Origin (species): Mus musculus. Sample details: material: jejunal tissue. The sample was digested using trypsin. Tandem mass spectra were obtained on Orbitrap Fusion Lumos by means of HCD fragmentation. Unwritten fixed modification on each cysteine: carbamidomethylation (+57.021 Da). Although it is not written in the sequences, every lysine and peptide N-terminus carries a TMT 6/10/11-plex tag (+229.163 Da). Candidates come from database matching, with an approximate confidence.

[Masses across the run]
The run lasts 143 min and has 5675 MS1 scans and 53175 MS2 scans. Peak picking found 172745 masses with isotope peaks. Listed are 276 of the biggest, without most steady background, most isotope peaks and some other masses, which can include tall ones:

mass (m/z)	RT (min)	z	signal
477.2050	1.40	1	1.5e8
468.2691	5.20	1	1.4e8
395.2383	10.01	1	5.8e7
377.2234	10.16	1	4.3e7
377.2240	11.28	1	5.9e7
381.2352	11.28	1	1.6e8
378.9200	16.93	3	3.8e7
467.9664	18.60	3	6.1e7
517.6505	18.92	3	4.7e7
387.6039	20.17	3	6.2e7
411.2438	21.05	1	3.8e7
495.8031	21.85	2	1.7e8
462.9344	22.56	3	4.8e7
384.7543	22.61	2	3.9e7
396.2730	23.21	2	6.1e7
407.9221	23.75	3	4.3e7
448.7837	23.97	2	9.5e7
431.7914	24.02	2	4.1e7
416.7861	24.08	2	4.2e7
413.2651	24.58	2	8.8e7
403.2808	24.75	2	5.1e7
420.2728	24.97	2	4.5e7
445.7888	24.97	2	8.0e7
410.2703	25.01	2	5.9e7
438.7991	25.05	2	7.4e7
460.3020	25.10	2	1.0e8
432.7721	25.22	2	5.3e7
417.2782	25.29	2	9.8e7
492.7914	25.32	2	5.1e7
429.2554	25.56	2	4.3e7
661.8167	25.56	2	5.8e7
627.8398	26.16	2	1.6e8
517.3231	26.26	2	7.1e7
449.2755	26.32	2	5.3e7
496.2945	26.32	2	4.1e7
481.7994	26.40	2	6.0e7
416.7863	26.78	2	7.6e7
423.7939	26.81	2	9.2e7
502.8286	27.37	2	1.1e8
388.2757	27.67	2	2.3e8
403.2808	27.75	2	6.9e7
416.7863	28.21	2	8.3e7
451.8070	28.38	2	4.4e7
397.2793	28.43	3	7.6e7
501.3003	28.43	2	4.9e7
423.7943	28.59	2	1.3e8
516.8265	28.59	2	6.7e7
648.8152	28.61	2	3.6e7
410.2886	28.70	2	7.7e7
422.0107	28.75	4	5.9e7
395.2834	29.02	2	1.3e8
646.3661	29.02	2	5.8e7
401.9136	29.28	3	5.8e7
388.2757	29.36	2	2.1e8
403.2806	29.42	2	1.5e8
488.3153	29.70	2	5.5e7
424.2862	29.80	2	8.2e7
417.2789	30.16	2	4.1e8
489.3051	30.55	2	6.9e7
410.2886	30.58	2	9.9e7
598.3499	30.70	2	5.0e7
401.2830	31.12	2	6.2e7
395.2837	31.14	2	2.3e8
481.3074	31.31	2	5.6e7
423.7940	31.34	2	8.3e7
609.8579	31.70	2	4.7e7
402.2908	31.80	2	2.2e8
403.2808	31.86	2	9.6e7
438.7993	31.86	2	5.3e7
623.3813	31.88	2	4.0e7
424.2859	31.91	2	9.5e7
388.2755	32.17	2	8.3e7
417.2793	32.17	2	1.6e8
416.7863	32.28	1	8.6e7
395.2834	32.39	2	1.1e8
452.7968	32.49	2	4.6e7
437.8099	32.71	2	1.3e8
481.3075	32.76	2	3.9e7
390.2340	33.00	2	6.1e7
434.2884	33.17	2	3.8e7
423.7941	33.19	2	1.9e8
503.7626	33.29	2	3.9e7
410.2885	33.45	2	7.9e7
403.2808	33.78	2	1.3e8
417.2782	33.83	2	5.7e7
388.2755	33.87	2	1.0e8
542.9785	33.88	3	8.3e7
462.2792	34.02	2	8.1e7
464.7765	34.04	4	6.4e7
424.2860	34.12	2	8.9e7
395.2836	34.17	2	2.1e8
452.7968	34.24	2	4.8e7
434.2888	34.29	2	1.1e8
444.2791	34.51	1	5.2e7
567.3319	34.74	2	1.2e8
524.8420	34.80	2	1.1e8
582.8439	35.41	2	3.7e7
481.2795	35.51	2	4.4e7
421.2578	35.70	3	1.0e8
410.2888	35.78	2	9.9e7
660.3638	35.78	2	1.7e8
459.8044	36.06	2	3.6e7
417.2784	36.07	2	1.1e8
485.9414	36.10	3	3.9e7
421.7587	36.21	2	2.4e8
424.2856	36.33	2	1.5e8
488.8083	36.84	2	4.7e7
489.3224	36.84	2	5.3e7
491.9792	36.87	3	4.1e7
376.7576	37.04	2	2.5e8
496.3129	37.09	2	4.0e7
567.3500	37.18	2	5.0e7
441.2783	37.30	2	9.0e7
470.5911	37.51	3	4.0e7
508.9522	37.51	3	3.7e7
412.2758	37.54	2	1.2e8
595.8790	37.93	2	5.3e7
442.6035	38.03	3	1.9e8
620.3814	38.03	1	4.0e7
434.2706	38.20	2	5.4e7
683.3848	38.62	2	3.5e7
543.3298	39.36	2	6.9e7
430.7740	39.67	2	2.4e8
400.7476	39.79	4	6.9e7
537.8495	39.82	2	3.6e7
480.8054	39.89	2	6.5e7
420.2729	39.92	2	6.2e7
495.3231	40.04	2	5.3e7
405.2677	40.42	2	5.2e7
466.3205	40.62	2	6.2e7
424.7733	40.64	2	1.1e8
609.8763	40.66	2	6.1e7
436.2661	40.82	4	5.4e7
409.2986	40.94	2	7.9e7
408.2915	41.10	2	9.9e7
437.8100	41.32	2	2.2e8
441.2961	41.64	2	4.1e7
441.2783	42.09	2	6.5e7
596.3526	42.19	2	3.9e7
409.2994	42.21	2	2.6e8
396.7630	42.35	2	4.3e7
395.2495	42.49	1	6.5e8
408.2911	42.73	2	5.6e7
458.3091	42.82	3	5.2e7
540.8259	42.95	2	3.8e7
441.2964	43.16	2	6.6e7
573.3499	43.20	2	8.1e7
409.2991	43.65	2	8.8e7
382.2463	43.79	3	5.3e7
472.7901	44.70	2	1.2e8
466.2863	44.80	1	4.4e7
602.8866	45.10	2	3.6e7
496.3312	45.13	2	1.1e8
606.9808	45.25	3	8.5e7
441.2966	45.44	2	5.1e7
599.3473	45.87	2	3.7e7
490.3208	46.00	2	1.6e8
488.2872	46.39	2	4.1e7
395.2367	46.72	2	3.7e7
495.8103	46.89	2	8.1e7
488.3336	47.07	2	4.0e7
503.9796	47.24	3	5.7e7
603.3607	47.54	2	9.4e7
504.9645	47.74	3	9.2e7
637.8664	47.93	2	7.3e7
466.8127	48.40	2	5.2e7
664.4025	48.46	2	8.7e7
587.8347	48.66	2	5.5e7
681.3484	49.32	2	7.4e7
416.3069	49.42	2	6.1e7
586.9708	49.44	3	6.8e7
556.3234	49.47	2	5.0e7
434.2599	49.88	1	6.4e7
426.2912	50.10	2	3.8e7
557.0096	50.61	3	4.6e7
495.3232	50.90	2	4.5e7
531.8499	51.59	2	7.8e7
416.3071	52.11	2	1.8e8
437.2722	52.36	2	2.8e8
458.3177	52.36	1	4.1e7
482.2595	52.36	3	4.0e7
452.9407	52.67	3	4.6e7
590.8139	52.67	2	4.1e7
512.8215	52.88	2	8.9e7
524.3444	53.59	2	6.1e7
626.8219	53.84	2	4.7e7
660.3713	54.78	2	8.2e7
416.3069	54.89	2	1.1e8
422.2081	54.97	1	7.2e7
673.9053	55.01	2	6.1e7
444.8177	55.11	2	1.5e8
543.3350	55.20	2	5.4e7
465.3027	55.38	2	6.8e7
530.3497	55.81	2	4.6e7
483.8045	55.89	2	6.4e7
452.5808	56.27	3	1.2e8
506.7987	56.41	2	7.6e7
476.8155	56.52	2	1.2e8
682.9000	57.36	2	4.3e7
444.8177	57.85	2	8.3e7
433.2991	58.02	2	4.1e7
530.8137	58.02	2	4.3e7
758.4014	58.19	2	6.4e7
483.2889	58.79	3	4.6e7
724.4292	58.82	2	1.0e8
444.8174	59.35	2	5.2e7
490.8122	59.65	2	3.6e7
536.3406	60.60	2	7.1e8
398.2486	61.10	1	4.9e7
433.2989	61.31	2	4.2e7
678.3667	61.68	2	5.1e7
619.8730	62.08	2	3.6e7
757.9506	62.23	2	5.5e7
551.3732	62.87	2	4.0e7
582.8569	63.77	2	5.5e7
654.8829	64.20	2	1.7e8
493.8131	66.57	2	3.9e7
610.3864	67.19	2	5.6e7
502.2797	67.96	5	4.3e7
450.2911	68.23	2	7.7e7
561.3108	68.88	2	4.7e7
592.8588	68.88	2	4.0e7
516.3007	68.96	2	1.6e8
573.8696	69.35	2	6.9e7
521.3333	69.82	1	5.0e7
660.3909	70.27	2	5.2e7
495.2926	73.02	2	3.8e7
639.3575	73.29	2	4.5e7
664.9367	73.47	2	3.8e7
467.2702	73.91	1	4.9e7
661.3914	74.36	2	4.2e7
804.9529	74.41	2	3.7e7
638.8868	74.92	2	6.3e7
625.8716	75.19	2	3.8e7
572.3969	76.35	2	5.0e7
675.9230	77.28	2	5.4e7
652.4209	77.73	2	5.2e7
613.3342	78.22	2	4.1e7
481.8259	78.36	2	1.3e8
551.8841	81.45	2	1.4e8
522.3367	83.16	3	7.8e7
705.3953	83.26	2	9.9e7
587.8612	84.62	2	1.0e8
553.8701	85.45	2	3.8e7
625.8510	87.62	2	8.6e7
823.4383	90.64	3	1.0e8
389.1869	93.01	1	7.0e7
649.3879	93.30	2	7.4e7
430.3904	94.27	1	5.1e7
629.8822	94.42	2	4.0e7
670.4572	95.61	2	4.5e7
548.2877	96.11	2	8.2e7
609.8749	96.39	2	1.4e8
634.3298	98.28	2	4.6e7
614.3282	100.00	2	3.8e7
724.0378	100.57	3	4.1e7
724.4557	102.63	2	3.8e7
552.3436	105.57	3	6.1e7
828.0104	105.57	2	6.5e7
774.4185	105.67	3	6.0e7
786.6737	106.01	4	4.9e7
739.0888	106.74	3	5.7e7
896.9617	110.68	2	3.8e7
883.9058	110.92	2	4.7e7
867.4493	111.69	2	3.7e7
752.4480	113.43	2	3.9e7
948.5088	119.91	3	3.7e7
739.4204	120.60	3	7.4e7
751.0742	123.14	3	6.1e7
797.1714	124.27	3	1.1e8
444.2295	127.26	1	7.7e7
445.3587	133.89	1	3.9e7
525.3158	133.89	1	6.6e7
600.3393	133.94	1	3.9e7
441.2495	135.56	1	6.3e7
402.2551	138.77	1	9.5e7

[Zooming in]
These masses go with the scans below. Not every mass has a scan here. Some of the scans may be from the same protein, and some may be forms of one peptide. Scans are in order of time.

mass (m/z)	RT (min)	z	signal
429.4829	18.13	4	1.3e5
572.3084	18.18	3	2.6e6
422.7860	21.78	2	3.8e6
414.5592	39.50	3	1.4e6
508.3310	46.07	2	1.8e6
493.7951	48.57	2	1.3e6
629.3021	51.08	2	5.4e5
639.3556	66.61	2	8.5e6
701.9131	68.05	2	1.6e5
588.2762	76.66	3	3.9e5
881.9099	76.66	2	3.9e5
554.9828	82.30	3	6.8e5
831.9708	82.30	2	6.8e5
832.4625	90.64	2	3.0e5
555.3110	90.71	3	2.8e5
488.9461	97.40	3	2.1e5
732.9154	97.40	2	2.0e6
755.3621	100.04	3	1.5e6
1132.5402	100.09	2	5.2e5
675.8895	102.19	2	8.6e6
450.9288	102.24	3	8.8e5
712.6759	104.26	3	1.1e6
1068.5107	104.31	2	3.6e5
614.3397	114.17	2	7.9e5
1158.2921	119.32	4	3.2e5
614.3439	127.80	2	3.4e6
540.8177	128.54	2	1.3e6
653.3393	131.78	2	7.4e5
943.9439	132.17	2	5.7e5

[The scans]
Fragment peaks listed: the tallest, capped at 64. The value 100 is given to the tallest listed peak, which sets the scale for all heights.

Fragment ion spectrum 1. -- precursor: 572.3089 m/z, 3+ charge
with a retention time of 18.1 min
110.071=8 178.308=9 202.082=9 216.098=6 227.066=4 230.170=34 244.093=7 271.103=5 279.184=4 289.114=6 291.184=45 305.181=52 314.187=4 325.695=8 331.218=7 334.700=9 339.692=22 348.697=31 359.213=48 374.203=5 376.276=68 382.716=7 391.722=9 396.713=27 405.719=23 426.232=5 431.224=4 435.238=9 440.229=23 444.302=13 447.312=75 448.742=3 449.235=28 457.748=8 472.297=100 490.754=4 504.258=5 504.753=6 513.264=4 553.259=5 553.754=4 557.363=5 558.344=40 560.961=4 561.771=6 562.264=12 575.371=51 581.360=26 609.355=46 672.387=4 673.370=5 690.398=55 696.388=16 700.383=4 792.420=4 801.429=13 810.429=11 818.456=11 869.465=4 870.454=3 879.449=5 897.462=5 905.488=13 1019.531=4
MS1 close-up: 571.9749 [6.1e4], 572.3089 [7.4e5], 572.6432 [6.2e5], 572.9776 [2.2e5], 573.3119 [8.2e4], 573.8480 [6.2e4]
Marked peaks: imm H = 110.07, int(SN) = 202.08, int(SQ) = 216.10, cleaved tag = 230.17, int(QD) = 244.09, int(SNS-H2O) = 271.10, int(SNS) = 289.11, b3++ = 305.18, a1+ = 331.22, b4-H2O++ = 339.69, b4++ = 348.70, b1+ = 359.21, y1+ = 376.28, b5-H2O++ = 396.71, b5++ = 405.72, b6-H2O++ = 440.23, a2+ = 444.30, y2+ = 447.31, b6++ = 449.24, b2+ = 472.30, b7-H2O++ = 504.26, b7-NH3++ = 504.75, b7++ = 513.26, y3-H2O+ = 557.36, y3-NH3+ = 558.34, b8-H2O++ = 561.77, b8-NH3++ = 562.26, y3+ = 575.37, a3+ = 581.36, b3+ = 609.36, y4-H2O+ = 672.39, y4-NH3+ = 673.37, y4+ = 690.40, b4+ = 696.39, b5-H2O+ = 792.42, y5-NH3+ = 801.43, b5+ = 810.43, y5+ = 818.46, a6+ = 869.47, b6-H2O+ = 879.45, b6+ = 897.46, y6+ = 905.49, y7+ = 1019.53
Proposed sequence: ELHSNSQDQAK (confident)

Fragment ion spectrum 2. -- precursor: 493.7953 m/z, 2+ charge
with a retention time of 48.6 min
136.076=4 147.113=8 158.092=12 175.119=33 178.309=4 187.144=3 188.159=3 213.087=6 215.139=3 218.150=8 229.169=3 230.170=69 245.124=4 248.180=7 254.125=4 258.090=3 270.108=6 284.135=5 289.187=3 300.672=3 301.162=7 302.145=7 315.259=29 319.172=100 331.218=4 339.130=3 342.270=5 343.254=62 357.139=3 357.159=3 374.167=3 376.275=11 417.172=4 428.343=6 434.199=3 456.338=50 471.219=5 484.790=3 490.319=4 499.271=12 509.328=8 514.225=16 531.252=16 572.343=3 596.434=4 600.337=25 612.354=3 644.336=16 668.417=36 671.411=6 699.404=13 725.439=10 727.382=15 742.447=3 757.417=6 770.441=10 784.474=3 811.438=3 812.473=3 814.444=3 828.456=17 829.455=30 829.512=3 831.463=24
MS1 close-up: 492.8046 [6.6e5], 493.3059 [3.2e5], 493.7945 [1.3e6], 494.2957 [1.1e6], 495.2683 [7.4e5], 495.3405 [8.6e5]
Marked peaks: y1-NH3+ = 158.09, y1+ = 175.12, int(PD) = 213.09, cleaved tag = 230.17, y2-NH3+ = 245.12, int(PDG) = 270.11, y3-H2O+ = 301.16, y3-NH3+ = 302.15, a1+ = 315.26, y3+ = 319.17, b1+ = 343.25, int(PDGS) = 357.14, y4-NH3+ = 417.17, a2+ = 428.34, y4+ = 434.20, b2+ = 456.34, p-H2O++ = 484.79, y5-NH3+ = 514.23, y5+ = 531.25, y6+ = 644.34, b4+ = 668.42, b5+ = 725.44, a6+ = 784.47, b6+ = 812.47
Proposed sequence: ILPDGSR (confident)

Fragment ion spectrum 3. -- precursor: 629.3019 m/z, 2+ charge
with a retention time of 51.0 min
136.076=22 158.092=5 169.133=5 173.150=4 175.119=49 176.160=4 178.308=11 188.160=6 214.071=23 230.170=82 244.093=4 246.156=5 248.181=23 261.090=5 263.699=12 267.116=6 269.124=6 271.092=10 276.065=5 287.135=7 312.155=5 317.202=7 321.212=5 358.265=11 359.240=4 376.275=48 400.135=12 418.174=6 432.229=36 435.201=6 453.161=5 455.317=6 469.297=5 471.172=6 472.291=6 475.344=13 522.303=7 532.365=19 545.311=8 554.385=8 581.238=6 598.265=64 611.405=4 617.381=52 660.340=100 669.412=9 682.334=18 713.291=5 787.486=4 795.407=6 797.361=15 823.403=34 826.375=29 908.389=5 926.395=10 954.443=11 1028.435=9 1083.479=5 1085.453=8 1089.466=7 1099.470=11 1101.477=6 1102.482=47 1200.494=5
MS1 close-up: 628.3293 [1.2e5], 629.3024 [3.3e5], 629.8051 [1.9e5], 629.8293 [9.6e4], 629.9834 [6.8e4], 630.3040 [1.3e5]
Marked peaks: imm Y = 136.08, y1-NH3+ = 158.09, y1+ = 175.12, cleaved tag = 230.17, int(ME) = 261.09, y2-NH3+ = 287.14, b1+ = 317.20, y3-NH3+ = 418.17, b2+ = 432.23, y3+ = 435.20, b3+ = 545.31, y4-NH3+ = 581.24, y4+ = 598.27, b4+ = 660.34, y5+ = 713.29, a5+ = 795.41, b5+ = 823.40, y6+ = 826.38, b6+ = 954.44, b7+ = 1083.48
Proposed sequence: SDIDYMER (confident)

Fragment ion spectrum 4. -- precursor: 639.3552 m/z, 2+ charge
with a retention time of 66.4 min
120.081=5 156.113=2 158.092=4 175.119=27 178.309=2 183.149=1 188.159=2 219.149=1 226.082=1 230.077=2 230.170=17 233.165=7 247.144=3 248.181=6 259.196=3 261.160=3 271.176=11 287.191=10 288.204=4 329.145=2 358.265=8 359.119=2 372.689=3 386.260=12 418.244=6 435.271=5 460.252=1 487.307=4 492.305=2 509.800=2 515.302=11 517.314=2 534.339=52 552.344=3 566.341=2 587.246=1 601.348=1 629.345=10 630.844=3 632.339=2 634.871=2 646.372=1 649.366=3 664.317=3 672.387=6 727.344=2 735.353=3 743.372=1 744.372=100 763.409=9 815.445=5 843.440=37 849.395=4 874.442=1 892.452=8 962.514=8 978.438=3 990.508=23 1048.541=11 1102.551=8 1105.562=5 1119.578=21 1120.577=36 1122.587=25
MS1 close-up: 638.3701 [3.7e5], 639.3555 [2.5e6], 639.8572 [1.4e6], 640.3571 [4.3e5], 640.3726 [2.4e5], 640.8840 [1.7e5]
Marked peaks: imm F = 120.08, y1-NH3+ = 158.09, y1+ = 175.12, int(VF-CO) = 219.15, int(ND) = 230.08, cleaved tag = 230.17, int(FI-CO) = 233.17, int(VF) = 247.14, a1+ = 259.20, int(FI) = 261.16, y2-NH3+ = 271.18, b1+ = 287.19, y2+ = 288.20, int(NDV) = 329.15, a2+ = 358.27, int(END) = 359.12, b2+ = 386.26, y3-NH3+ = 418.24, y3+ = 435.27, a3+ = 487.31, b3+ = 515.30, y4-NH3+ = 517.31, y4+ = 534.34, a4+ = 601.35, b4+ = 629.35, p-NH3++ = 630.84, y5-NH3+ = 632.34, y5+ = 649.37, b5-NH3+ = 727.34, b5+ = 744.37, y6+ = 763.41, a6+ = 815.45, b6+ = 843.44, y7-H2O+ = 874.44, y7+ = 892.45, a7+ = 962.51, b7+ = 990.51
Proposed sequence: GVENDVFIR (confident)

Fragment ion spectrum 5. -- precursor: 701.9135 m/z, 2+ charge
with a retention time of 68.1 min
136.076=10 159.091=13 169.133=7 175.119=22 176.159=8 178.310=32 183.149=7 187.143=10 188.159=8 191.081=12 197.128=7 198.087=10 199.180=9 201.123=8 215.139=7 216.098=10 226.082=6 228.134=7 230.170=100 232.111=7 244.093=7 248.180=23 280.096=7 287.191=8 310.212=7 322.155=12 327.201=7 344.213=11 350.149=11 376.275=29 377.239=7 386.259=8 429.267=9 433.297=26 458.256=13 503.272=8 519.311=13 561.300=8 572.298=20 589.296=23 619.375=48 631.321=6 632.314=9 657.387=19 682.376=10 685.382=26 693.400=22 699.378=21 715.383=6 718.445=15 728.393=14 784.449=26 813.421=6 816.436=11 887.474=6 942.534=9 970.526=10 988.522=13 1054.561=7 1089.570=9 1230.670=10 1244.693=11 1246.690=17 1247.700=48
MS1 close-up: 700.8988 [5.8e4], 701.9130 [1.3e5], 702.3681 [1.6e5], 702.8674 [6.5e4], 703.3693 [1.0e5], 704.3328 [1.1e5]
Marked peaks: imm W = 159.09, int(GGI) = 228.13, cleaved tag = 230.17, int(GGIV) = 327.20, b1+ = 344.21, y1+ = 376.28, y2+ = 433.30, b2+ = 458.26, b4+ = 572.30, y3+ = 619.38, a5+ = 657.39, b5+ = 685.38, p-NH3++ = 693.40, y4+ = 718.45, b6+ = 784.45, a7+ = 942.53, b7+ = 970.53
Proposed sequence: NNGGIVWGK (confident)

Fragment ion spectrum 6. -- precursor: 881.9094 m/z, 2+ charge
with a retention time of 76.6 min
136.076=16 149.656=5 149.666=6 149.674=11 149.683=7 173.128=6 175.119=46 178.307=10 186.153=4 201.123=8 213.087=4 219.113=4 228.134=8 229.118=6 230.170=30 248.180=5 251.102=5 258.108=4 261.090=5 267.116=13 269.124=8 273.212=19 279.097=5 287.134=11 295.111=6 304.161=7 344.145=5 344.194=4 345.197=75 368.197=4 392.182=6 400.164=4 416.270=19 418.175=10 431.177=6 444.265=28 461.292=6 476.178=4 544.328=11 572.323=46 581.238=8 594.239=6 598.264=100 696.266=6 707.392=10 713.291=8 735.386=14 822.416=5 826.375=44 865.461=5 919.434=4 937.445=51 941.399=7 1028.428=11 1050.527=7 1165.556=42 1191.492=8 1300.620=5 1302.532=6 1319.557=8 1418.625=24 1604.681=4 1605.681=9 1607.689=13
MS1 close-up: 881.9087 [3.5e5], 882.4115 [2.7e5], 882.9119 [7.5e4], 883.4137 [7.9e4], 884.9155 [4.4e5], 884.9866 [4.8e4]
Relative to scan 3, the neutral mass is about 505.21 Da heavier. Shared peaks include scan 3's y1+, y4+, y5+ and y6+. Shifted by that mass: that scan's b1+ to 822.42 (b5+ here), b2+ to 937.45 (b6+ here), b3+ to 1050.53 (b7+ here), b4+ to 1165.56 (b8+ here).
Marked peaks: imm Y = 136.08, y1+ = 175.12, int(DI-CO) = 201.12, int(VQ) = 228.13, int(DI) = 229.12, cleaved tag = 230.17, int(YS) = 251.10, int(ME) = 261.09, int(YM-CO) = 267.12, int(DY) = 279.10, y2-NH3+ = 287.13, int(YM) = 295.11, y2+ = 304.16, int(DID) = 344.15, b1+ = 345.20, int(IDY) = 392.18, a2+ = 416.27, y3-NH3+ = 418.18, int(SDID) = 431.18, b2+ = 444.27, a3+ = 544.33, b3+ = 572.32, y4-NH3+ = 581.24, y4+ = 598.26, y5-NH3+ = 696.27, a4+ = 707.39, y5+ = 713.29, b4+ = 735.39, b5+ = 822.42, y6+ = 826.38, b6-H2O+ = 919.43, b6+ = 937.45, y7+ = 941.40, y8+ = 1028.43, b7+ = 1050.53, b8+ = 1165.56, y9+ = 1191.49, y10-NH3+ = 1302.53, y10+ = 1319.56, y11+ = 1418.63
Proposed sequence: DVQYSDIDYMER (confident)

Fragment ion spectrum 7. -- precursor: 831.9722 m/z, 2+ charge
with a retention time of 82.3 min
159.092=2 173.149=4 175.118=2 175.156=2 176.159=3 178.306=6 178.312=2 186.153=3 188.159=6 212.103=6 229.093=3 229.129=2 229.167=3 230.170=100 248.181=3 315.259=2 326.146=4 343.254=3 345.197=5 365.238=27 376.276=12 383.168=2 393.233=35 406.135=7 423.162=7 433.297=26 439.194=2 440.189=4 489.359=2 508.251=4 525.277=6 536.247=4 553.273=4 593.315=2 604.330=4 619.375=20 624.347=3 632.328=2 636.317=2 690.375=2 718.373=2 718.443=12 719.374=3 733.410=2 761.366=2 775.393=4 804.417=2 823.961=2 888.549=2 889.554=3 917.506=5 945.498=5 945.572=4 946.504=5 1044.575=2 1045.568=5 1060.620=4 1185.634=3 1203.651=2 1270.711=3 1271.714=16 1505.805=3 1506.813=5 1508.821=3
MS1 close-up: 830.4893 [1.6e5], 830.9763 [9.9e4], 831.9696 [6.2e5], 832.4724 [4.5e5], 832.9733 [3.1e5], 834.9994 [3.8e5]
Against scan 5, the neutral mass is about 260.12 Da heavier. Shared peaks include that scan's y1+, y2+, y3+ and y4+. Moved by the same mass: that scan's b1+ to 604.33 (b3+ here), b2+ to 718.37 (b4+ here), b5+ to 945.50 (b7+ here), b6+ to 1044.58 (b8+ here).
Marked peaks: imm W = 159.09, int(NGG) = 229.09, cleaved tag = 230.17, int(PNN) = 326.15, a1+ = 365.24, y1+ = 376.28, int(PNNG) = 383.17, b1+ = 393.23, y2+ = 433.30, int(PNNGG) = 440.19, int(PNNGGI) = 553.27, b3+ = 604.33, y3+ = 619.38, a4+ = 690.38, b4+ = 718.37, y4+ = 718.44, b5+ = 775.39, y6+ = 888.55, a7+ = 917.51, b7+ = 945.50, y7+ = 945.57, b7+ 13C = 946.50, b8+ = 1044.58, y10+ = 1270.71
Proposed sequence: YPNNGGIVWGK (confident)

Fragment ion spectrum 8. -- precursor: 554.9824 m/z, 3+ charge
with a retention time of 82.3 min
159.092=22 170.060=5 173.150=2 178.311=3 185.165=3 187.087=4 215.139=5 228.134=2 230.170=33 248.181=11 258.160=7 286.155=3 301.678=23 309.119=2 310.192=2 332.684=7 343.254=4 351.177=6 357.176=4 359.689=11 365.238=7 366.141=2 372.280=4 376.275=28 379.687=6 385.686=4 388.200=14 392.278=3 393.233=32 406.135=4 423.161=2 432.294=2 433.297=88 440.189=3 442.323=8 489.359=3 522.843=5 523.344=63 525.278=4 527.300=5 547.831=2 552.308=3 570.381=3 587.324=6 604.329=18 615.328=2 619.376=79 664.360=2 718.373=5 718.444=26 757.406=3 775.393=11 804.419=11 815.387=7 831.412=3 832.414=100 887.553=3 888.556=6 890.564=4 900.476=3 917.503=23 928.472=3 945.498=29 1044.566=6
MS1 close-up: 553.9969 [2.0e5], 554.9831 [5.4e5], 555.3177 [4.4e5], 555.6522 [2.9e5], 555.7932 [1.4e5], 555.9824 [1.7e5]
The same neutral mass as scan 7, at another charge and at about the same time. Shared peaks include that scan's b5+, b7+, b8+, y1+, y2+, y3+, y4+ and y6+.
Marked peaks: imm W = 159.09, int(GGI) = 228.13, cleaved tag = 230.17, int(VW-CO) = 258.16, int(VW) = 286.16, y3-NH3++ = 301.68, y3++ = 310.19, a1+ = 365.24, y1+ = 376.28, b1+ = 393.23, y2+ = 433.30, int(PNNGG) = 440.19, b3+ = 604.33, y3+ = 619.38, b4+ = 718.37, y4+ = 718.44, b5+ = 775.39, a6+ = 804.42, b6-NH3+ = 815.39, b6+ = 832.41, y6+ = 888.56, a7+ = 917.50, b7-NH3+ = 928.47, b7+ = 945.50, b8+ = 1044.57
Proposed sequence: YPNNGGIVWGK (confident)

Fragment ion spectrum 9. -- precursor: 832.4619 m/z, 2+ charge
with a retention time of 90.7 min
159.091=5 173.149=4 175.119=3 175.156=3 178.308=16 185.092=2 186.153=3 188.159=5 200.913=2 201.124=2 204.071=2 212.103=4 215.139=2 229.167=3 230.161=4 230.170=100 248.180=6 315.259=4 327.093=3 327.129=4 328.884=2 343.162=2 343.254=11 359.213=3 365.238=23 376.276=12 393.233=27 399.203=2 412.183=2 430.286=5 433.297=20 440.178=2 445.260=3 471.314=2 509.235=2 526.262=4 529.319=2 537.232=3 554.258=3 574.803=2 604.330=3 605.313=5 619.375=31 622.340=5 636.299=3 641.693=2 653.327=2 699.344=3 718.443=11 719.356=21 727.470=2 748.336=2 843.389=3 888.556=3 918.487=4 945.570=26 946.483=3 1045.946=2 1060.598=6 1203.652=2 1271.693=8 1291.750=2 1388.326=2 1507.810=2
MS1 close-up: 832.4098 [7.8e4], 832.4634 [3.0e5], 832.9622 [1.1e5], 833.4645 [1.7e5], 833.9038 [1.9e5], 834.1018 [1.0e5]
Against scan 7, this peptide measures about 0.98 Da heavier. Recurring here: scan 7's b1+, b3+, y1+, y2+, y3+, y4+, y6+ and y7+. Moved by the same mass: that scan's b4+ to 719.36, b7+ to 946.48, y10+ to 1271.69.
Marked peaks: imm W = 159.09, int(PN) = 212.10, cleaved tag = 230.17, int(PNN[+0.9840]) = 327.13, int(N[+0.9840]GGI) = 343.16, a1+ = 365.24, y1+ = 376.28, b1+ = 393.23, y2+ = 433.30, int(PNN[+0.9840]GGI) = 554.26, b3+ = 604.33, y3+ = 619.38, y4+ = 718.44, b4+ = 719.36, y6+ = 888.56, a7+ = 918.49, y7+ = 945.57, b7+ = 946.48, y8+ = 1060.60, y10+ = 1271.69
Proposed sequence: YPNN[+0.9840]GGIVWGK (confident)

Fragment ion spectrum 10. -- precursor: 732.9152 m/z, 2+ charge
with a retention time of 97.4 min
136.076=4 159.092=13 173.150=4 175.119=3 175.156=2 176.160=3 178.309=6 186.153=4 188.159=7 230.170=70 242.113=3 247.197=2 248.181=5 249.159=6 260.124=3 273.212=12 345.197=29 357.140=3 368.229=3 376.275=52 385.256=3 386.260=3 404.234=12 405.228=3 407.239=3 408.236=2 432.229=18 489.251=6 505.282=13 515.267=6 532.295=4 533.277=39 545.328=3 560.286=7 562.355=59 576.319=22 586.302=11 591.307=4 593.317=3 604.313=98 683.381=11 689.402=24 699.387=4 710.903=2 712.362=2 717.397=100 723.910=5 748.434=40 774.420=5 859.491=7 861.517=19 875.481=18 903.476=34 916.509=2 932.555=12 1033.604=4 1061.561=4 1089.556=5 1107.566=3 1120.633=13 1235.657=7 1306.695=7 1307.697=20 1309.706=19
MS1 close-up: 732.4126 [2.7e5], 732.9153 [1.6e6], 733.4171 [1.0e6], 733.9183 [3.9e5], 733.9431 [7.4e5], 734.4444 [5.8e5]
Marked peaks: imm W = 159.09, cleaved tag = 230.17, int(STA-H2O) = 242.11, int(STA) = 260.12, b1+ = 345.20, y1+ = 376.28, a2+ = 404.23, b2+ = 432.23, a3+ = 505.28, b3-H2O+ = 515.27, b3+ = 533.28, y2-NH3+ = 545.33, y2+ = 562.36, a4+ = 576.32, b4-H2O+ = 586.30, b4+ = 604.31, a5+ = 689.40, b5-H2O+ = 699.39, b5+ = 717.40, p-H2O++ = 723.91, y3+ = 748.43, y4+ = 861.52, a6+ = 875.48, b6+ = 903.48, y5+ = 932.56, y6+ = 1033.60, a7+ = 1061.56, b7+ = 1089.56, y7+ = 1120.63
Proposed sequence: DSTALWWK (confident)

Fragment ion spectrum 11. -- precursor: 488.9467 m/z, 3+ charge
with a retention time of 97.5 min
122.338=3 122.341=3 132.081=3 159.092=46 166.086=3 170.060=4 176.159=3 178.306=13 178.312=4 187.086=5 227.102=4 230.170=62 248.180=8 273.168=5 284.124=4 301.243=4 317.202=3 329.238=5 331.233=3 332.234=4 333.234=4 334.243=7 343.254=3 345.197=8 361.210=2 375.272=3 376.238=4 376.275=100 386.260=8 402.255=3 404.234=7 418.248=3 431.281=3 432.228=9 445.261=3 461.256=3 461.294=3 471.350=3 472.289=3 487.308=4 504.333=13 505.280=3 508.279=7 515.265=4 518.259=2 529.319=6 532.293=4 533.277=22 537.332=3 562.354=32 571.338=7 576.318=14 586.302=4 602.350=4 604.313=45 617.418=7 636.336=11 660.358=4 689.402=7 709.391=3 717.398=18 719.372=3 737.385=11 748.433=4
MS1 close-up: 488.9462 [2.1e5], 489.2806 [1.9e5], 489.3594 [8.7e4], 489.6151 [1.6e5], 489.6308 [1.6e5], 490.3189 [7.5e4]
Same neutral mass as scan 10, at another charge and at about the same time. Recurring here: that scan's b1+, b2+, b3+, b4+, b5+, y1+, y2+ and y3+.
Marked peaks: imm W = 159.09, cleaved tag = 230.17, y2-NH3++ = 273.17, a1+ = 317.20, b1+ = 345.20, y1+ = 376.28, a2+ = 404.23, b2+ = 432.23, a3+ = 505.28, b3-H2O+ = 515.27, b3+ = 533.28, y2+ = 562.35, a4+ = 576.32, b4-H2O+ = 586.30, b4+ = 604.31, a5+ = 689.40, b5+ = 717.40, y3+ = 748.43
Proposed sequence: DSTALWWK (confident)

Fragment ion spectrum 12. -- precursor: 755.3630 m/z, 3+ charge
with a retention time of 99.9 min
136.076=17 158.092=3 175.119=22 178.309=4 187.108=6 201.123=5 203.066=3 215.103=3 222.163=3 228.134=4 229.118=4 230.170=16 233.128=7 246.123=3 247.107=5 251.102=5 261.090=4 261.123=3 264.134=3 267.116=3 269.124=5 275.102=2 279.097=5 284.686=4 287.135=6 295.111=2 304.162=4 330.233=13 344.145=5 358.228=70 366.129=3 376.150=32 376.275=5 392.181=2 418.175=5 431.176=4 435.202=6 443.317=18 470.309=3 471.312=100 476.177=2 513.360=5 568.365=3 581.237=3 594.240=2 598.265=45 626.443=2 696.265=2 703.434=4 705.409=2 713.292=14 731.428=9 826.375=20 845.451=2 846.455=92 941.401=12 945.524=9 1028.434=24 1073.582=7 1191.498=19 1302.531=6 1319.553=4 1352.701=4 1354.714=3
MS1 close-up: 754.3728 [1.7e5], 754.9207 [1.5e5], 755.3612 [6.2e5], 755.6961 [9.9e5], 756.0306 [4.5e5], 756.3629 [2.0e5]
Compared with scan 6, this peptide measures about 501.26 Da heavier. Recurring here: scan 6's y2+, y4+, y5+, y6+, y7+, y8+, y9+ and y10+. Moved by the same mass: that scan's b1+ to 846.46 (b5+ here), b2+ to 945.52 (b6+ here), b3+ to 1073.58 (b7+ here).
Marked peaks: imm Y = 136.08, y1-NH3+ = 158.09, y1+ = 175.12, int(DV-CO) = 187.11, int(DI-CO) = 201.12, int(SD) = 203.07, int(DV) = 215.10, int(VQ) = 228.13, int(DI) = 229.12, cleaved tag = 230.17, int(PY-CO) = 233.13, int(YS) = 251.10, int(ME) = 261.09, int(PY) = 261.12, int(YM-CO) = 267.12, int(YD) = 279.10, y2-NH3+ = 287.14, int(YM) = 295.11, y2+ = 304.16, a1+ = 330.23, int(DID) = 344.15, b1+ = 358.23, int(YSD) = 366.13, int(PYD) = 376.15, int(IDY) = 392.18, y3-NH3+ = 418.18, int(SDID) = 431.18, y3+ = 435.20, a2+ = 443.32, b2+ = 471.31, b3+ = 568.37, y4-NH3+ = 581.24, y4+ = 598.27, y5-NH3+ = 696.27, a4+ = 703.43, y5+ = 713.29, b4+ = 731.43, y6+ = 826.38, b5+ = 846.46, y7+ = 941.40, b6+ = 945.52, y8+ = 1028.43, b7+ = 1073.58, y9+ = 1191.50, y10-NH3+ = 1302.53, y10+ = 1319.55
Proposed sequence: QIPYDVQYSDIDYMER (confident)

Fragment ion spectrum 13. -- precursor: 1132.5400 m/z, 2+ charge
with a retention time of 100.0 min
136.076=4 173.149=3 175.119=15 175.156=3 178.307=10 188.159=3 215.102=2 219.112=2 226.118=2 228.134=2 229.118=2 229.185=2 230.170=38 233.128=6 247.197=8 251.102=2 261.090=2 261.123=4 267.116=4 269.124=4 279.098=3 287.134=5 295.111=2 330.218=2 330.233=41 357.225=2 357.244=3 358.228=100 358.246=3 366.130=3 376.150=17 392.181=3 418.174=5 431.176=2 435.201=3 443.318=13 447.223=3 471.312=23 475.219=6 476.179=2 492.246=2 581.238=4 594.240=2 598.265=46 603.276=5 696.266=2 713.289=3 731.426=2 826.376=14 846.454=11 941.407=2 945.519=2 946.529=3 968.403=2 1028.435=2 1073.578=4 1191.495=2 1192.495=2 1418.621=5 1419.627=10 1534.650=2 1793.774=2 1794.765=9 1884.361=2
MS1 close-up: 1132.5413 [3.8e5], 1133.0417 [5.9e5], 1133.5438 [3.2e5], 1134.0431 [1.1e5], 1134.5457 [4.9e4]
Same neutral mass as scan 12, at another charge and at about the same time. Recurring here: that scan's y1+, y3+, y4+, y5+, y6+, y7+, y8+ and y9+.
Marked peaks: imm Y = 136.08, y1+ = 175.12, int(DV) = 215.10, int(VQ) = 228.13, int(DI) = 229.12, cleaved tag = 230.17, int(PY-CO) = 233.13, int(YS) = 251.10, int(ME) = 261.09, int(PY) = 261.12, int(YM-CO) = 267.12, int(YD) = 279.10, y2-NH3+ = 287.13, int(YM) = 295.11, a1+ = 330.23, b1+ = 358.23, int(YSD) = 366.13, int(PYD) = 376.15, int(IDY) = 392.18, y3-NH3+ = 418.17, int(SDID) = 431.18, y3+ = 435.20, a2+ = 443.32, b2+ = 471.31, int(PYDV) = 475.22, y4-NH3+ = 581.24, y4+ = 598.27, int(PYDVQ) = 603.28, y5-NH3+ = 696.27, y5+ = 713.29, b4+ = 731.43, y6+ = 826.38, b5+ = 846.45, y7+ = 941.41, b6+ = 945.52, y8+ = 1028.44, b7+ = 1073.58, y9+ = 1191.50, y9+ 13C = 1192.50, y11+ = 1418.62, y14+ = 1793.77
Proposed sequence: QIPYDVQYSDIDYMER (confident)

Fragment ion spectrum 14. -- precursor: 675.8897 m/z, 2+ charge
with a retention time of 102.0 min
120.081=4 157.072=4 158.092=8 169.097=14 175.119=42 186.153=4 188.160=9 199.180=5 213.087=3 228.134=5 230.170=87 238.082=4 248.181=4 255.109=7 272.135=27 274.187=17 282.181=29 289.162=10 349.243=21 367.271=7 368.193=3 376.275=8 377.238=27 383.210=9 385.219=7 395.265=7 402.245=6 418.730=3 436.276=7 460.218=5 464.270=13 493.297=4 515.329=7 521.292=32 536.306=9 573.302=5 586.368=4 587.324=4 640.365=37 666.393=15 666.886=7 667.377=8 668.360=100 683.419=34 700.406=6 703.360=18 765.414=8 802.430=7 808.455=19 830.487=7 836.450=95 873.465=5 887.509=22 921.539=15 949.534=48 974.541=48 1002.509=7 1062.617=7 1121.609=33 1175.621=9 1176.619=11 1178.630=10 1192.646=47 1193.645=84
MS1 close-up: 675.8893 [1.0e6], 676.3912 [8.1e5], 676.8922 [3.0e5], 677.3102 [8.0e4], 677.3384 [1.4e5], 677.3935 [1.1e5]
Marked peaks: imm F = 120.08, y1-NH3+ = 158.09, int(PA) = 169.10, y1+ = 175.12, int(IN) = 228.13, cleaved tag = 230.17, y2-NH3+ = 272.14, int(PAL) = 282.18, y2+ = 289.16, a1+ = 349.24, b1+ = 377.24, y3-NH3+ = 385.22, int(PALI) = 395.27, y3+ = 402.25, a2+ = 436.28, b2+ = 464.27, a3+ = 493.30, y4+ = 515.33, b3+ = 521.29, y5+ = 586.37, a4+ = 640.37, y6-NH3+ = 666.39, p-H2O++ = 666.89, p-NH3++ = 667.38, b4+ = 668.36, y6+ = 683.42, b5+ = 765.41, a6+ = 808.46, y7+ = 830.49, b6+ = 836.45, y8+ = 887.51, a7+ = 921.54, b7+ = 949.53, y9+ = 974.54, b8+ = 1062.62
Proposed sequence: FSGFPALINR (confident)

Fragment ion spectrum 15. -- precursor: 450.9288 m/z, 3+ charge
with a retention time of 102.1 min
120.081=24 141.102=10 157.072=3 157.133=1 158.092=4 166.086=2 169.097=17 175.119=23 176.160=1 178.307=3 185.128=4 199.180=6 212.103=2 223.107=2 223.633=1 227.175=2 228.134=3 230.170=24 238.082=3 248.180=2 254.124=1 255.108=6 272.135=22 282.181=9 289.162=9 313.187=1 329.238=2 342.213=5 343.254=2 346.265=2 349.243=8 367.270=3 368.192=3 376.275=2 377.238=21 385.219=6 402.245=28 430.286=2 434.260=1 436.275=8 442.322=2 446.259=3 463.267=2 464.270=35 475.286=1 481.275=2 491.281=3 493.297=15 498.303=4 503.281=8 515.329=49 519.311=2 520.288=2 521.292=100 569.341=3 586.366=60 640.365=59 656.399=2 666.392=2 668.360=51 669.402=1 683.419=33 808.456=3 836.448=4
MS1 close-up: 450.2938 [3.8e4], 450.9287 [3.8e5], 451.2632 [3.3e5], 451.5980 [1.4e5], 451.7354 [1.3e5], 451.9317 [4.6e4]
Same neutral mass as scan 14, in a different charge state and at about the same time. Shared peaks include that scan's b4+, b6+, y1+, y2+, y3+, y4+, y5+ and y6+.
Marked peaks: imm F = 120.08, int(PA-CO) = 141.10, int(AL-CO) = 157.13, y1-NH3+ = 158.09, int(PA) = 169.10, y1+ = 175.12, int(AL) = 185.13, int(LI-CO) = 199.18, int(LI) = 227.18, int(IN) = 228.13, cleaved tag = 230.17, y2-NH3+ = 272.14, int(PAL) = 282.18, y2+ = 289.16, y6++ = 342.21, a1+ = 349.24, b1+ = 377.24, y3-NH3+ = 385.22, y3+ = 402.25, a2+ = 436.28, b2-H2O+ = 446.26, b2+ = 464.27, a3+ = 493.30, y4-NH3+ = 498.30, b3-H2O+ = 503.28, y4+ = 515.33, b3+ = 521.29, y5-NH3+ = 569.34, y5+ = 586.37, a4+ = 640.37, y6-NH3+ = 666.39, b4+ = 668.36, y6+ = 683.42, a6+ = 808.46, b6+ = 836.45
Proposed sequence: FSGFPALINR (confident)

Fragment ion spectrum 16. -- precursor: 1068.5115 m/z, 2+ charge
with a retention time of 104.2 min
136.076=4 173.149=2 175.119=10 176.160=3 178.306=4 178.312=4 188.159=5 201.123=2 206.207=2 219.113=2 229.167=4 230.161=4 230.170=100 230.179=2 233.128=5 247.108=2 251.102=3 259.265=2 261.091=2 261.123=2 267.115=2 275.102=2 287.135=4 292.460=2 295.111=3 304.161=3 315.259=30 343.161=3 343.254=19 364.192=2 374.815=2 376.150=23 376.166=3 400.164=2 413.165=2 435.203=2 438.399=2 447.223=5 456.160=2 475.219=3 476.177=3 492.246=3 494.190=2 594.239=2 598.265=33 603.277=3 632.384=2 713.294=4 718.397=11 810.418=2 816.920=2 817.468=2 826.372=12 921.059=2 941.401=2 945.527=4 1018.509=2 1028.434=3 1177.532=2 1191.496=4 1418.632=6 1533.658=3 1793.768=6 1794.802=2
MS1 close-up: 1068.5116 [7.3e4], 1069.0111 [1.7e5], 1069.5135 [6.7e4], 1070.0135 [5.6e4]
Against scan 13, this peptide measures about 128.06 Da lighter. The peaks in common include that scan's y4+, y5+, y6+, y7+, y8+, y9+, y11+ and y14+. Shifted by that mass: scan 13's b2+ to 343.25 (b1+ here), b5+ to 718.40 (b4+ here), b6+ to 817.47 (b5+ here), b7+ to 945.53 (b6+ here).
Marked peaks: imm Y = 136.08, y1+ = 175.12, cleaved tag = 230.17, int(PY-CO) = 233.13, int(YS) = 251.10, int(ME) = 261.09, int(PY) = 261.12, int(YM-CO) = 267.12, y2-NH3+ = 287.14, int(YM) = 295.11, y2+ = 304.16, a1+ = 315.26, int(DVQ) = 343.16, b1+ = 343.25, int(PYD) = 376.15, y3+ = 435.20, int(PYDV) = 475.22, int(QYSD) = 494.19, y4+ = 598.27, int(PYDVQ) = 603.28, y5+ = 713.29, b4+ = 718.40, b5+ = 817.47, y6+ = 826.37, y7+ = 941.40, b6+ = 945.53, y8+ = 1028.43, y9+ = 1191.50, y11+ = 1418.63, y12+ = 1533.66, y14+ = 1793.77
Proposed sequence: IPYDVQYSDIDYMER (confident)

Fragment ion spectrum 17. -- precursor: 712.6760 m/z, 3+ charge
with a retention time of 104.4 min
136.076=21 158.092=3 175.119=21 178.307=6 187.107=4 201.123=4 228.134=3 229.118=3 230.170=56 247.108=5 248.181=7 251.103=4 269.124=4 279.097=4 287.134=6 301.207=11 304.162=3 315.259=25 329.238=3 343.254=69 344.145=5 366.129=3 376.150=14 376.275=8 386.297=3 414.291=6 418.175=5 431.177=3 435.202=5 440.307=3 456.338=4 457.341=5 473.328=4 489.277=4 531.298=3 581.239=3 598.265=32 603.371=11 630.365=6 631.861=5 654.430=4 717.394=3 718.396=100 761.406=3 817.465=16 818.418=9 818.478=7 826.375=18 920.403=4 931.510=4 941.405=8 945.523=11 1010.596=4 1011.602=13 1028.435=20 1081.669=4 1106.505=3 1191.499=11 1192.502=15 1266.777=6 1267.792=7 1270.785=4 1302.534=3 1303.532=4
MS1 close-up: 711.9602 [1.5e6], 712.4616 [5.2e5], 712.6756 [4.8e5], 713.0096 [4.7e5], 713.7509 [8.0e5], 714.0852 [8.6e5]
Same neutral mass as scan 16, in a different charge state and at about the same time. Shared peaks include that scan's y1+, y2+, y3+, y4+, y6+, y7+, y8+ and y9+.
Marked peaks: imm Y = 136.08, y1-NH3+ = 158.09, y1+ = 175.12, int(DI-CO) = 201.12, int(VQ) = 228.13, int(DI) = 229.12, cleaved tag = 230.17, int(YS) = 251.10, int(YD) = 279.10, y2-NH3+ = 287.13, y2+ = 304.16, a1+ = 315.26, b1+ = 343.25, int(DID) = 344.15, int(YSD) = 366.13, int(PYD) = 376.15, y3-NH3+ = 418.18, int(SDID) = 431.18, y3+ = 435.20, b2+ = 440.31, y4-NH3+ = 581.24, y4+ = 598.27, b3+ = 603.37, b4+ = 718.40, b5+ = 817.47, y6+ = 826.38, y7+ = 941.41, b6+ = 945.52, y8+ = 1028.44, y9+ = 1191.50, y9+ 13C = 1192.50, y10-NH3+ = 1302.53, y10-NH3+ 13C = 1303.53
Proposed sequence: IPYDVQYSDIDYMER (confident)

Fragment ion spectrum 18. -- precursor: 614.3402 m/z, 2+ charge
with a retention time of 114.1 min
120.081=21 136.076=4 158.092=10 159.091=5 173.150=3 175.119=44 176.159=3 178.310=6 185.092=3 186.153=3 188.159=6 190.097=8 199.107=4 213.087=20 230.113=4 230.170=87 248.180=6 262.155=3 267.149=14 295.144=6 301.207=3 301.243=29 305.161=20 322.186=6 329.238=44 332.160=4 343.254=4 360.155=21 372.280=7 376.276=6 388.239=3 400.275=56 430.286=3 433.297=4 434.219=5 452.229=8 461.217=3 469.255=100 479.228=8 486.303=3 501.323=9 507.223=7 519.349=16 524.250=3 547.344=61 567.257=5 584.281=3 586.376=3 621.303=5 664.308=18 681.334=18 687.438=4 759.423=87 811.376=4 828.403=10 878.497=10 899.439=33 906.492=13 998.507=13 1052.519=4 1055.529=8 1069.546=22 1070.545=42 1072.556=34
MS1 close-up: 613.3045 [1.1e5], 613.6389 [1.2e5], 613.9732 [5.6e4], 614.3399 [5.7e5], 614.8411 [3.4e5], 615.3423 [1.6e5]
Marked peaks: imm F = 120.08, y1-NH3+ = 158.09, y1+ = 175.12, int(PD-CO) = 185.09, int(PD) = 213.09, cleaved tag = 230.17, int(FF-CO) = 267.15, int(FF) = 295.14, a1+ = 301.24, y2-NH3+ = 305.16, y2+ = 322.19, b1+ = 329.24, int(FPD) = 360.16, a2+ = 372.28, b2+ = 400.28, y3-NH3+ = 452.23, y3+ = 469.26, int(FPDF) = 507.22, a3+ = 519.35, b3+ = 547.34, y4-NH3+ = 567.26, y4+ = 584.28, y5-NH3+ = 664.31, y5+ = 681.33, b5+ = 759.42, y6-NH3+ = 811.38, y6+ = 828.40, a6+ = 878.50, y7+ = 899.44, b6+ = 906.49
Proposed sequence: VAFPDFFR (confident)

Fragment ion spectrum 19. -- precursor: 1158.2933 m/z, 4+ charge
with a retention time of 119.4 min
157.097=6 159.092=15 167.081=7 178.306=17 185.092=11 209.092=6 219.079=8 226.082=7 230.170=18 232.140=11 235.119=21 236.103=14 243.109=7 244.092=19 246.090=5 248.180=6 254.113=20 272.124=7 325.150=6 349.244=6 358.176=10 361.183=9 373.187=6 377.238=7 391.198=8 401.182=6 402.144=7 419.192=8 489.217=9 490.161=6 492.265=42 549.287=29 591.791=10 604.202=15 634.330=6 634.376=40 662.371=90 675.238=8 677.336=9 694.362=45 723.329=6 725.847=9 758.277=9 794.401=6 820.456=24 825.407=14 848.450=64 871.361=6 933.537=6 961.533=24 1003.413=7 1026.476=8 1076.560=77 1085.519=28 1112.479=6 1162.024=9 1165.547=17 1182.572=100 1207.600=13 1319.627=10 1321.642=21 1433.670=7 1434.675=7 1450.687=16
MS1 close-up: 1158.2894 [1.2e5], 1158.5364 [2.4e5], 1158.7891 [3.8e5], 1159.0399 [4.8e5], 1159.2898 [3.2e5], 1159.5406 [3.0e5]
Marked peaks: int(PS-CO) = 157.10, imm W = 159.09, int(PS-H2O) = 167.08, int(PS) = 185.09, int(NE-H2O) = 226.08, cleaved tag = 230.17, y2+ = 232.14, int(HP) = 235.12, int(NGA) = 243.11, int(NE) = 244.09, int(MN) = 246.09, int(PSS-H2O) = 254.11, int(PSS) = 272.12, a1+ = 349.24, int(PPY) = 358.18, y3+ = 361.18, b1+ = 377.24, int(PSGC) = 402.14, int(PSSF) = 419.19, int(PPYM) = 489.22, int(DMNE) = 490.16, b2+ = 492.27, b3+ = 549.29, y10++ = 591.79, int(PSGCSD) = 604.20, a4+ = 634.38, b4+ = 662.37, y6-NH3+ = 677.34, y6+ = 694.36, int(PPYMPH) = 723.33, a5+ = 820.46, y7+ = 825.41, b5+ = 848.45, a6+ = 933.54, b6+ = 961.53, b7+ = 1076.56, y9+ = 1085.52, y10-NH3+ = 1165.55, y10+ = 1182.57, b8+ = 1207.60, y11+ = 1319.63, b9+ = 1321.64, y12+ = 1433.67, y12+ 13C = 1434.68, b10+ = 1450.69
Proposed sequence: FDGLWIDMNEPSSFVNGAVPSGCSDATLNHPPYMPHVEGR (probable)

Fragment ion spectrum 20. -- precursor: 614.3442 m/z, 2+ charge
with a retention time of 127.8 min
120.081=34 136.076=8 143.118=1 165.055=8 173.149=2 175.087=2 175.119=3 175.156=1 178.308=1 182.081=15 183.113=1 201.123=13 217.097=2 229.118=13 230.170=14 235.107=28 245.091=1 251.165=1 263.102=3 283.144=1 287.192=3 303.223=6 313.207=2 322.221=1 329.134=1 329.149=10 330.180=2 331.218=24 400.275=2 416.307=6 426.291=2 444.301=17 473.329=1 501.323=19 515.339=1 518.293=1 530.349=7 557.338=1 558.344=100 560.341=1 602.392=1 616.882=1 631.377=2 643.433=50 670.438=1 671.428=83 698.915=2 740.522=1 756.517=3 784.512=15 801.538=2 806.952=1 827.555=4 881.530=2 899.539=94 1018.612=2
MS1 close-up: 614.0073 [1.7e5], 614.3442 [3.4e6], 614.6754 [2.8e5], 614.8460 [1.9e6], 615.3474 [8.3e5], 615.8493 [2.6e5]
Marked peaks: imm F = 120.08, imm Y = 136.08, y1+ = 182.08, int(LD-CO) = 201.12, int(LD) = 229.12, cleaved tag = 230.17, int(DF-CO) = 235.11, int(DF) = 263.10, a1+ = 303.22, y2+ = 329.15, b1+ = 331.22, a2+ = 416.31, b2-H2O+ = 426.29, b2+ = 444.30, a3+ = 473.33, b3+ = 501.32, a4+ = 530.35, b4+ = 558.34, a5+ = 643.43, b5+ = 671.43, a6+ = 756.52, b6+ = 784.51, b7-H2O+ = 881.53, b7+ = 899.54
Proposed sequence: TIGGILDFY (confident)

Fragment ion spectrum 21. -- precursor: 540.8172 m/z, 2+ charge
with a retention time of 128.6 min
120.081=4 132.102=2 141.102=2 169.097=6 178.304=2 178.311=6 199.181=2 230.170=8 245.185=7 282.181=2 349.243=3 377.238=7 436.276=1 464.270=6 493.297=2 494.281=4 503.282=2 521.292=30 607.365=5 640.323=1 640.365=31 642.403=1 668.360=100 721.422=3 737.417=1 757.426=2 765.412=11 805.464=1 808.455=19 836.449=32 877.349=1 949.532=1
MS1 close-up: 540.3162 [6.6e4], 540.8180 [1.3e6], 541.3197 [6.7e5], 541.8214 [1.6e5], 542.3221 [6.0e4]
Compared with scan 15, this peptide measures about 270.14 Da lighter. Recurring here: scan 15's b1+, b2+, b3+, b4+ and b6+. Moved by the same mass: scan 15's y3+ to 132.10 (y1+ here), y4+ to 245.19 (y2+ here).
Marked peaks: imm F = 120.08, y1+ = 132.10, int(PA-CO) = 141.10, int(PA) = 169.10, cleaved tag = 230.17, y2+ = 245.19, int(PAL) = 282.18, a1+ = 349.24, b1+ = 377.24, a2+ = 436.28, b2+ = 464.27, a3+ = 493.30, b3-H2O+ = 503.28, b3+ = 521.29, a4+ = 640.37, b4+ = 668.36, a5+ = 737.42, b5+ = 765.41, a6+ = 808.46, b6+ = 836.45, b7+ = 949.53
Proposed sequence: FSGFPALI (confident)

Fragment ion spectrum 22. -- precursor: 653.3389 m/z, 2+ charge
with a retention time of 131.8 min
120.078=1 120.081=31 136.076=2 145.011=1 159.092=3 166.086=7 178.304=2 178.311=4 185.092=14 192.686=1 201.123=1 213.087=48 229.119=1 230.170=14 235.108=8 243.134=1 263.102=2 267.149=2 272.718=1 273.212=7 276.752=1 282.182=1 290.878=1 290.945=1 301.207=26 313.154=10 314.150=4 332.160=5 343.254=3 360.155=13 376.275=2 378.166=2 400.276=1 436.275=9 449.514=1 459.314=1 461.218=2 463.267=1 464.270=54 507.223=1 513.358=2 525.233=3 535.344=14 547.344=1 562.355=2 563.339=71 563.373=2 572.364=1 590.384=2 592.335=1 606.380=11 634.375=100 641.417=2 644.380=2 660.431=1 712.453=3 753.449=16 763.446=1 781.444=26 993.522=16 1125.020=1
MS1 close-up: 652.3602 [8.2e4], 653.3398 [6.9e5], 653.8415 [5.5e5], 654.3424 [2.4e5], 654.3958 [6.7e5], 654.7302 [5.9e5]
Marked peaks: imm F = 120.08, imm Y = 136.08, y1+ = 166.09, int(PD-CO) = 185.09, int(PD) = 213.09, cleaved tag = 230.17, int(DF-CO) = 235.11, int(DF) = 263.10, a1+ = 273.21, b1+ = 301.21, y2+ = 313.15, int(FPD) = 360.16, a2+ = 436.28, b2+ = 464.27, y4-H2O+ = 507.22, y4+ = 525.23, a3+ = 535.34, b3+ = 563.34, a4+ = 606.38, b4+ = 634.38, a5+ = 753.45, b5+ = 781.44, b7+ = 993.52
Proposed sequence: AYVAFPDFF (confident)

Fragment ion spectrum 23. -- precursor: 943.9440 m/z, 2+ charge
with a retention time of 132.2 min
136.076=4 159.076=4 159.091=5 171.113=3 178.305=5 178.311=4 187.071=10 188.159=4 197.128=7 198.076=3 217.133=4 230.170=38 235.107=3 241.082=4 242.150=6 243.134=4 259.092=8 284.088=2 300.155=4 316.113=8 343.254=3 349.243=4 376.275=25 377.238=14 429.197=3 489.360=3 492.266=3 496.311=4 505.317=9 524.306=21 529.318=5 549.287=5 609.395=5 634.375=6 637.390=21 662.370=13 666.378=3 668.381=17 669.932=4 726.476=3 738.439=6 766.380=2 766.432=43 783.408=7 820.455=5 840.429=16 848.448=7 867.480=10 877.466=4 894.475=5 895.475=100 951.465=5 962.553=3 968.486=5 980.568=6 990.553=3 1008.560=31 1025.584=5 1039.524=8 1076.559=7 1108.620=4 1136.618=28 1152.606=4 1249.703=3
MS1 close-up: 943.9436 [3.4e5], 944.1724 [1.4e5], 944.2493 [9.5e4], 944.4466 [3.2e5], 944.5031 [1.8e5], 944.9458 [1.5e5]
Against scan 19, this peptide measures about 2743.27 Da lighter. The peaks in common include that scan's b1+, b2+, b3+, b4+, b5+ and b7+.
Marked peaks: imm W = 159.09, cleaved tag = 230.17, y2-H2O+ = 235.11, a1+ = 349.24, b1+ = 377.24, b2+ = 492.27, b3+ = 549.29, a4+ = 634.38, b4+ = 662.37, a5+ = 820.46, b5+ = 848.45, b7+ = 1076.56
Proposed sequence: FDGLWIDMNEPSSF (likely)

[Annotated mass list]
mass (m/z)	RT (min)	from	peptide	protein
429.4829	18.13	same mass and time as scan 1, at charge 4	ELHSNSQDQAK	Mgam
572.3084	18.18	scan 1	ELHSNSQDQAK	Mgam
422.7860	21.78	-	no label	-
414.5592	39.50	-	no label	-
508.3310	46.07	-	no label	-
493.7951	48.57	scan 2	ILPDGSR	Mgam
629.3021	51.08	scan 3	SDIDYMER	Mgam
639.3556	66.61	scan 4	GVENDVFIR	Mgam
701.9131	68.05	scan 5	NNGGIVWGK	Mgam
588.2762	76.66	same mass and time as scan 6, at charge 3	DVQYSDIDYMER	Mgam
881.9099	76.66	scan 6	DVQYSDIDYMER	Mgam
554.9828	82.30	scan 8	YPNNGGIVWGK	Mgam
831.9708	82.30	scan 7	YPNNGGIVWGK	Mgam
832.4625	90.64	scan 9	YPNN[+0.9840]GGIVWGK	Mgam
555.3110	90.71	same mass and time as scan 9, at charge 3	YPNN[+0.9840]GGIVWGK	Mgam
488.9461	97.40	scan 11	DSTALWWK	Mgam
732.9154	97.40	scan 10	DSTALWWK	Mgam
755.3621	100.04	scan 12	QIPYDVQYSDIDYMER	Mgam
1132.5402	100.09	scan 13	QIPYDVQYSDIDYMER	Mgam
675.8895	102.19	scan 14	FSGFPALINR	Mgam
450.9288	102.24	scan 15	FSGFPALINR	Mgam
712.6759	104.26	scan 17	IPYDVQYSDIDYMER	Mgam
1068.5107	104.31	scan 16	IPYDVQYSDIDYMER	Mgam
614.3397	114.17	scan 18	VAFPDFFR	Mgam
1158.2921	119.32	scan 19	FDGLWIDMNEPSSFVNGAVPSGCSDATLNHPPYMPHVEGR	Mgam
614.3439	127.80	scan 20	TIGGILDFY	Mgam
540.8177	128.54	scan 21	FSGFPALI	Mgam
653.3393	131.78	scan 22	AYVAFPDFF	Mgam
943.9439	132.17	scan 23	FDGLWIDMNEPSSF (uncertain)	Mgam, if the peptide is right

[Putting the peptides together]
- Scans 1, 2, 3, 4, 5, 6, 7, 8, 9, 10, 11, 12, 13, 14, 15, 16, 17, 18, 19, 20, 21 and 22: 16 peptides of Sucrase-isomaltase, intestinal (Mgam, A0A571BF69). These scans cover residues 1181-1189, 1244-1259, 1269-1278, 1308-1327, 1352-1369, 1374-1384, 1388-1427 and 1443-1449 of its 3616 residues. Scan 23 may belong here too.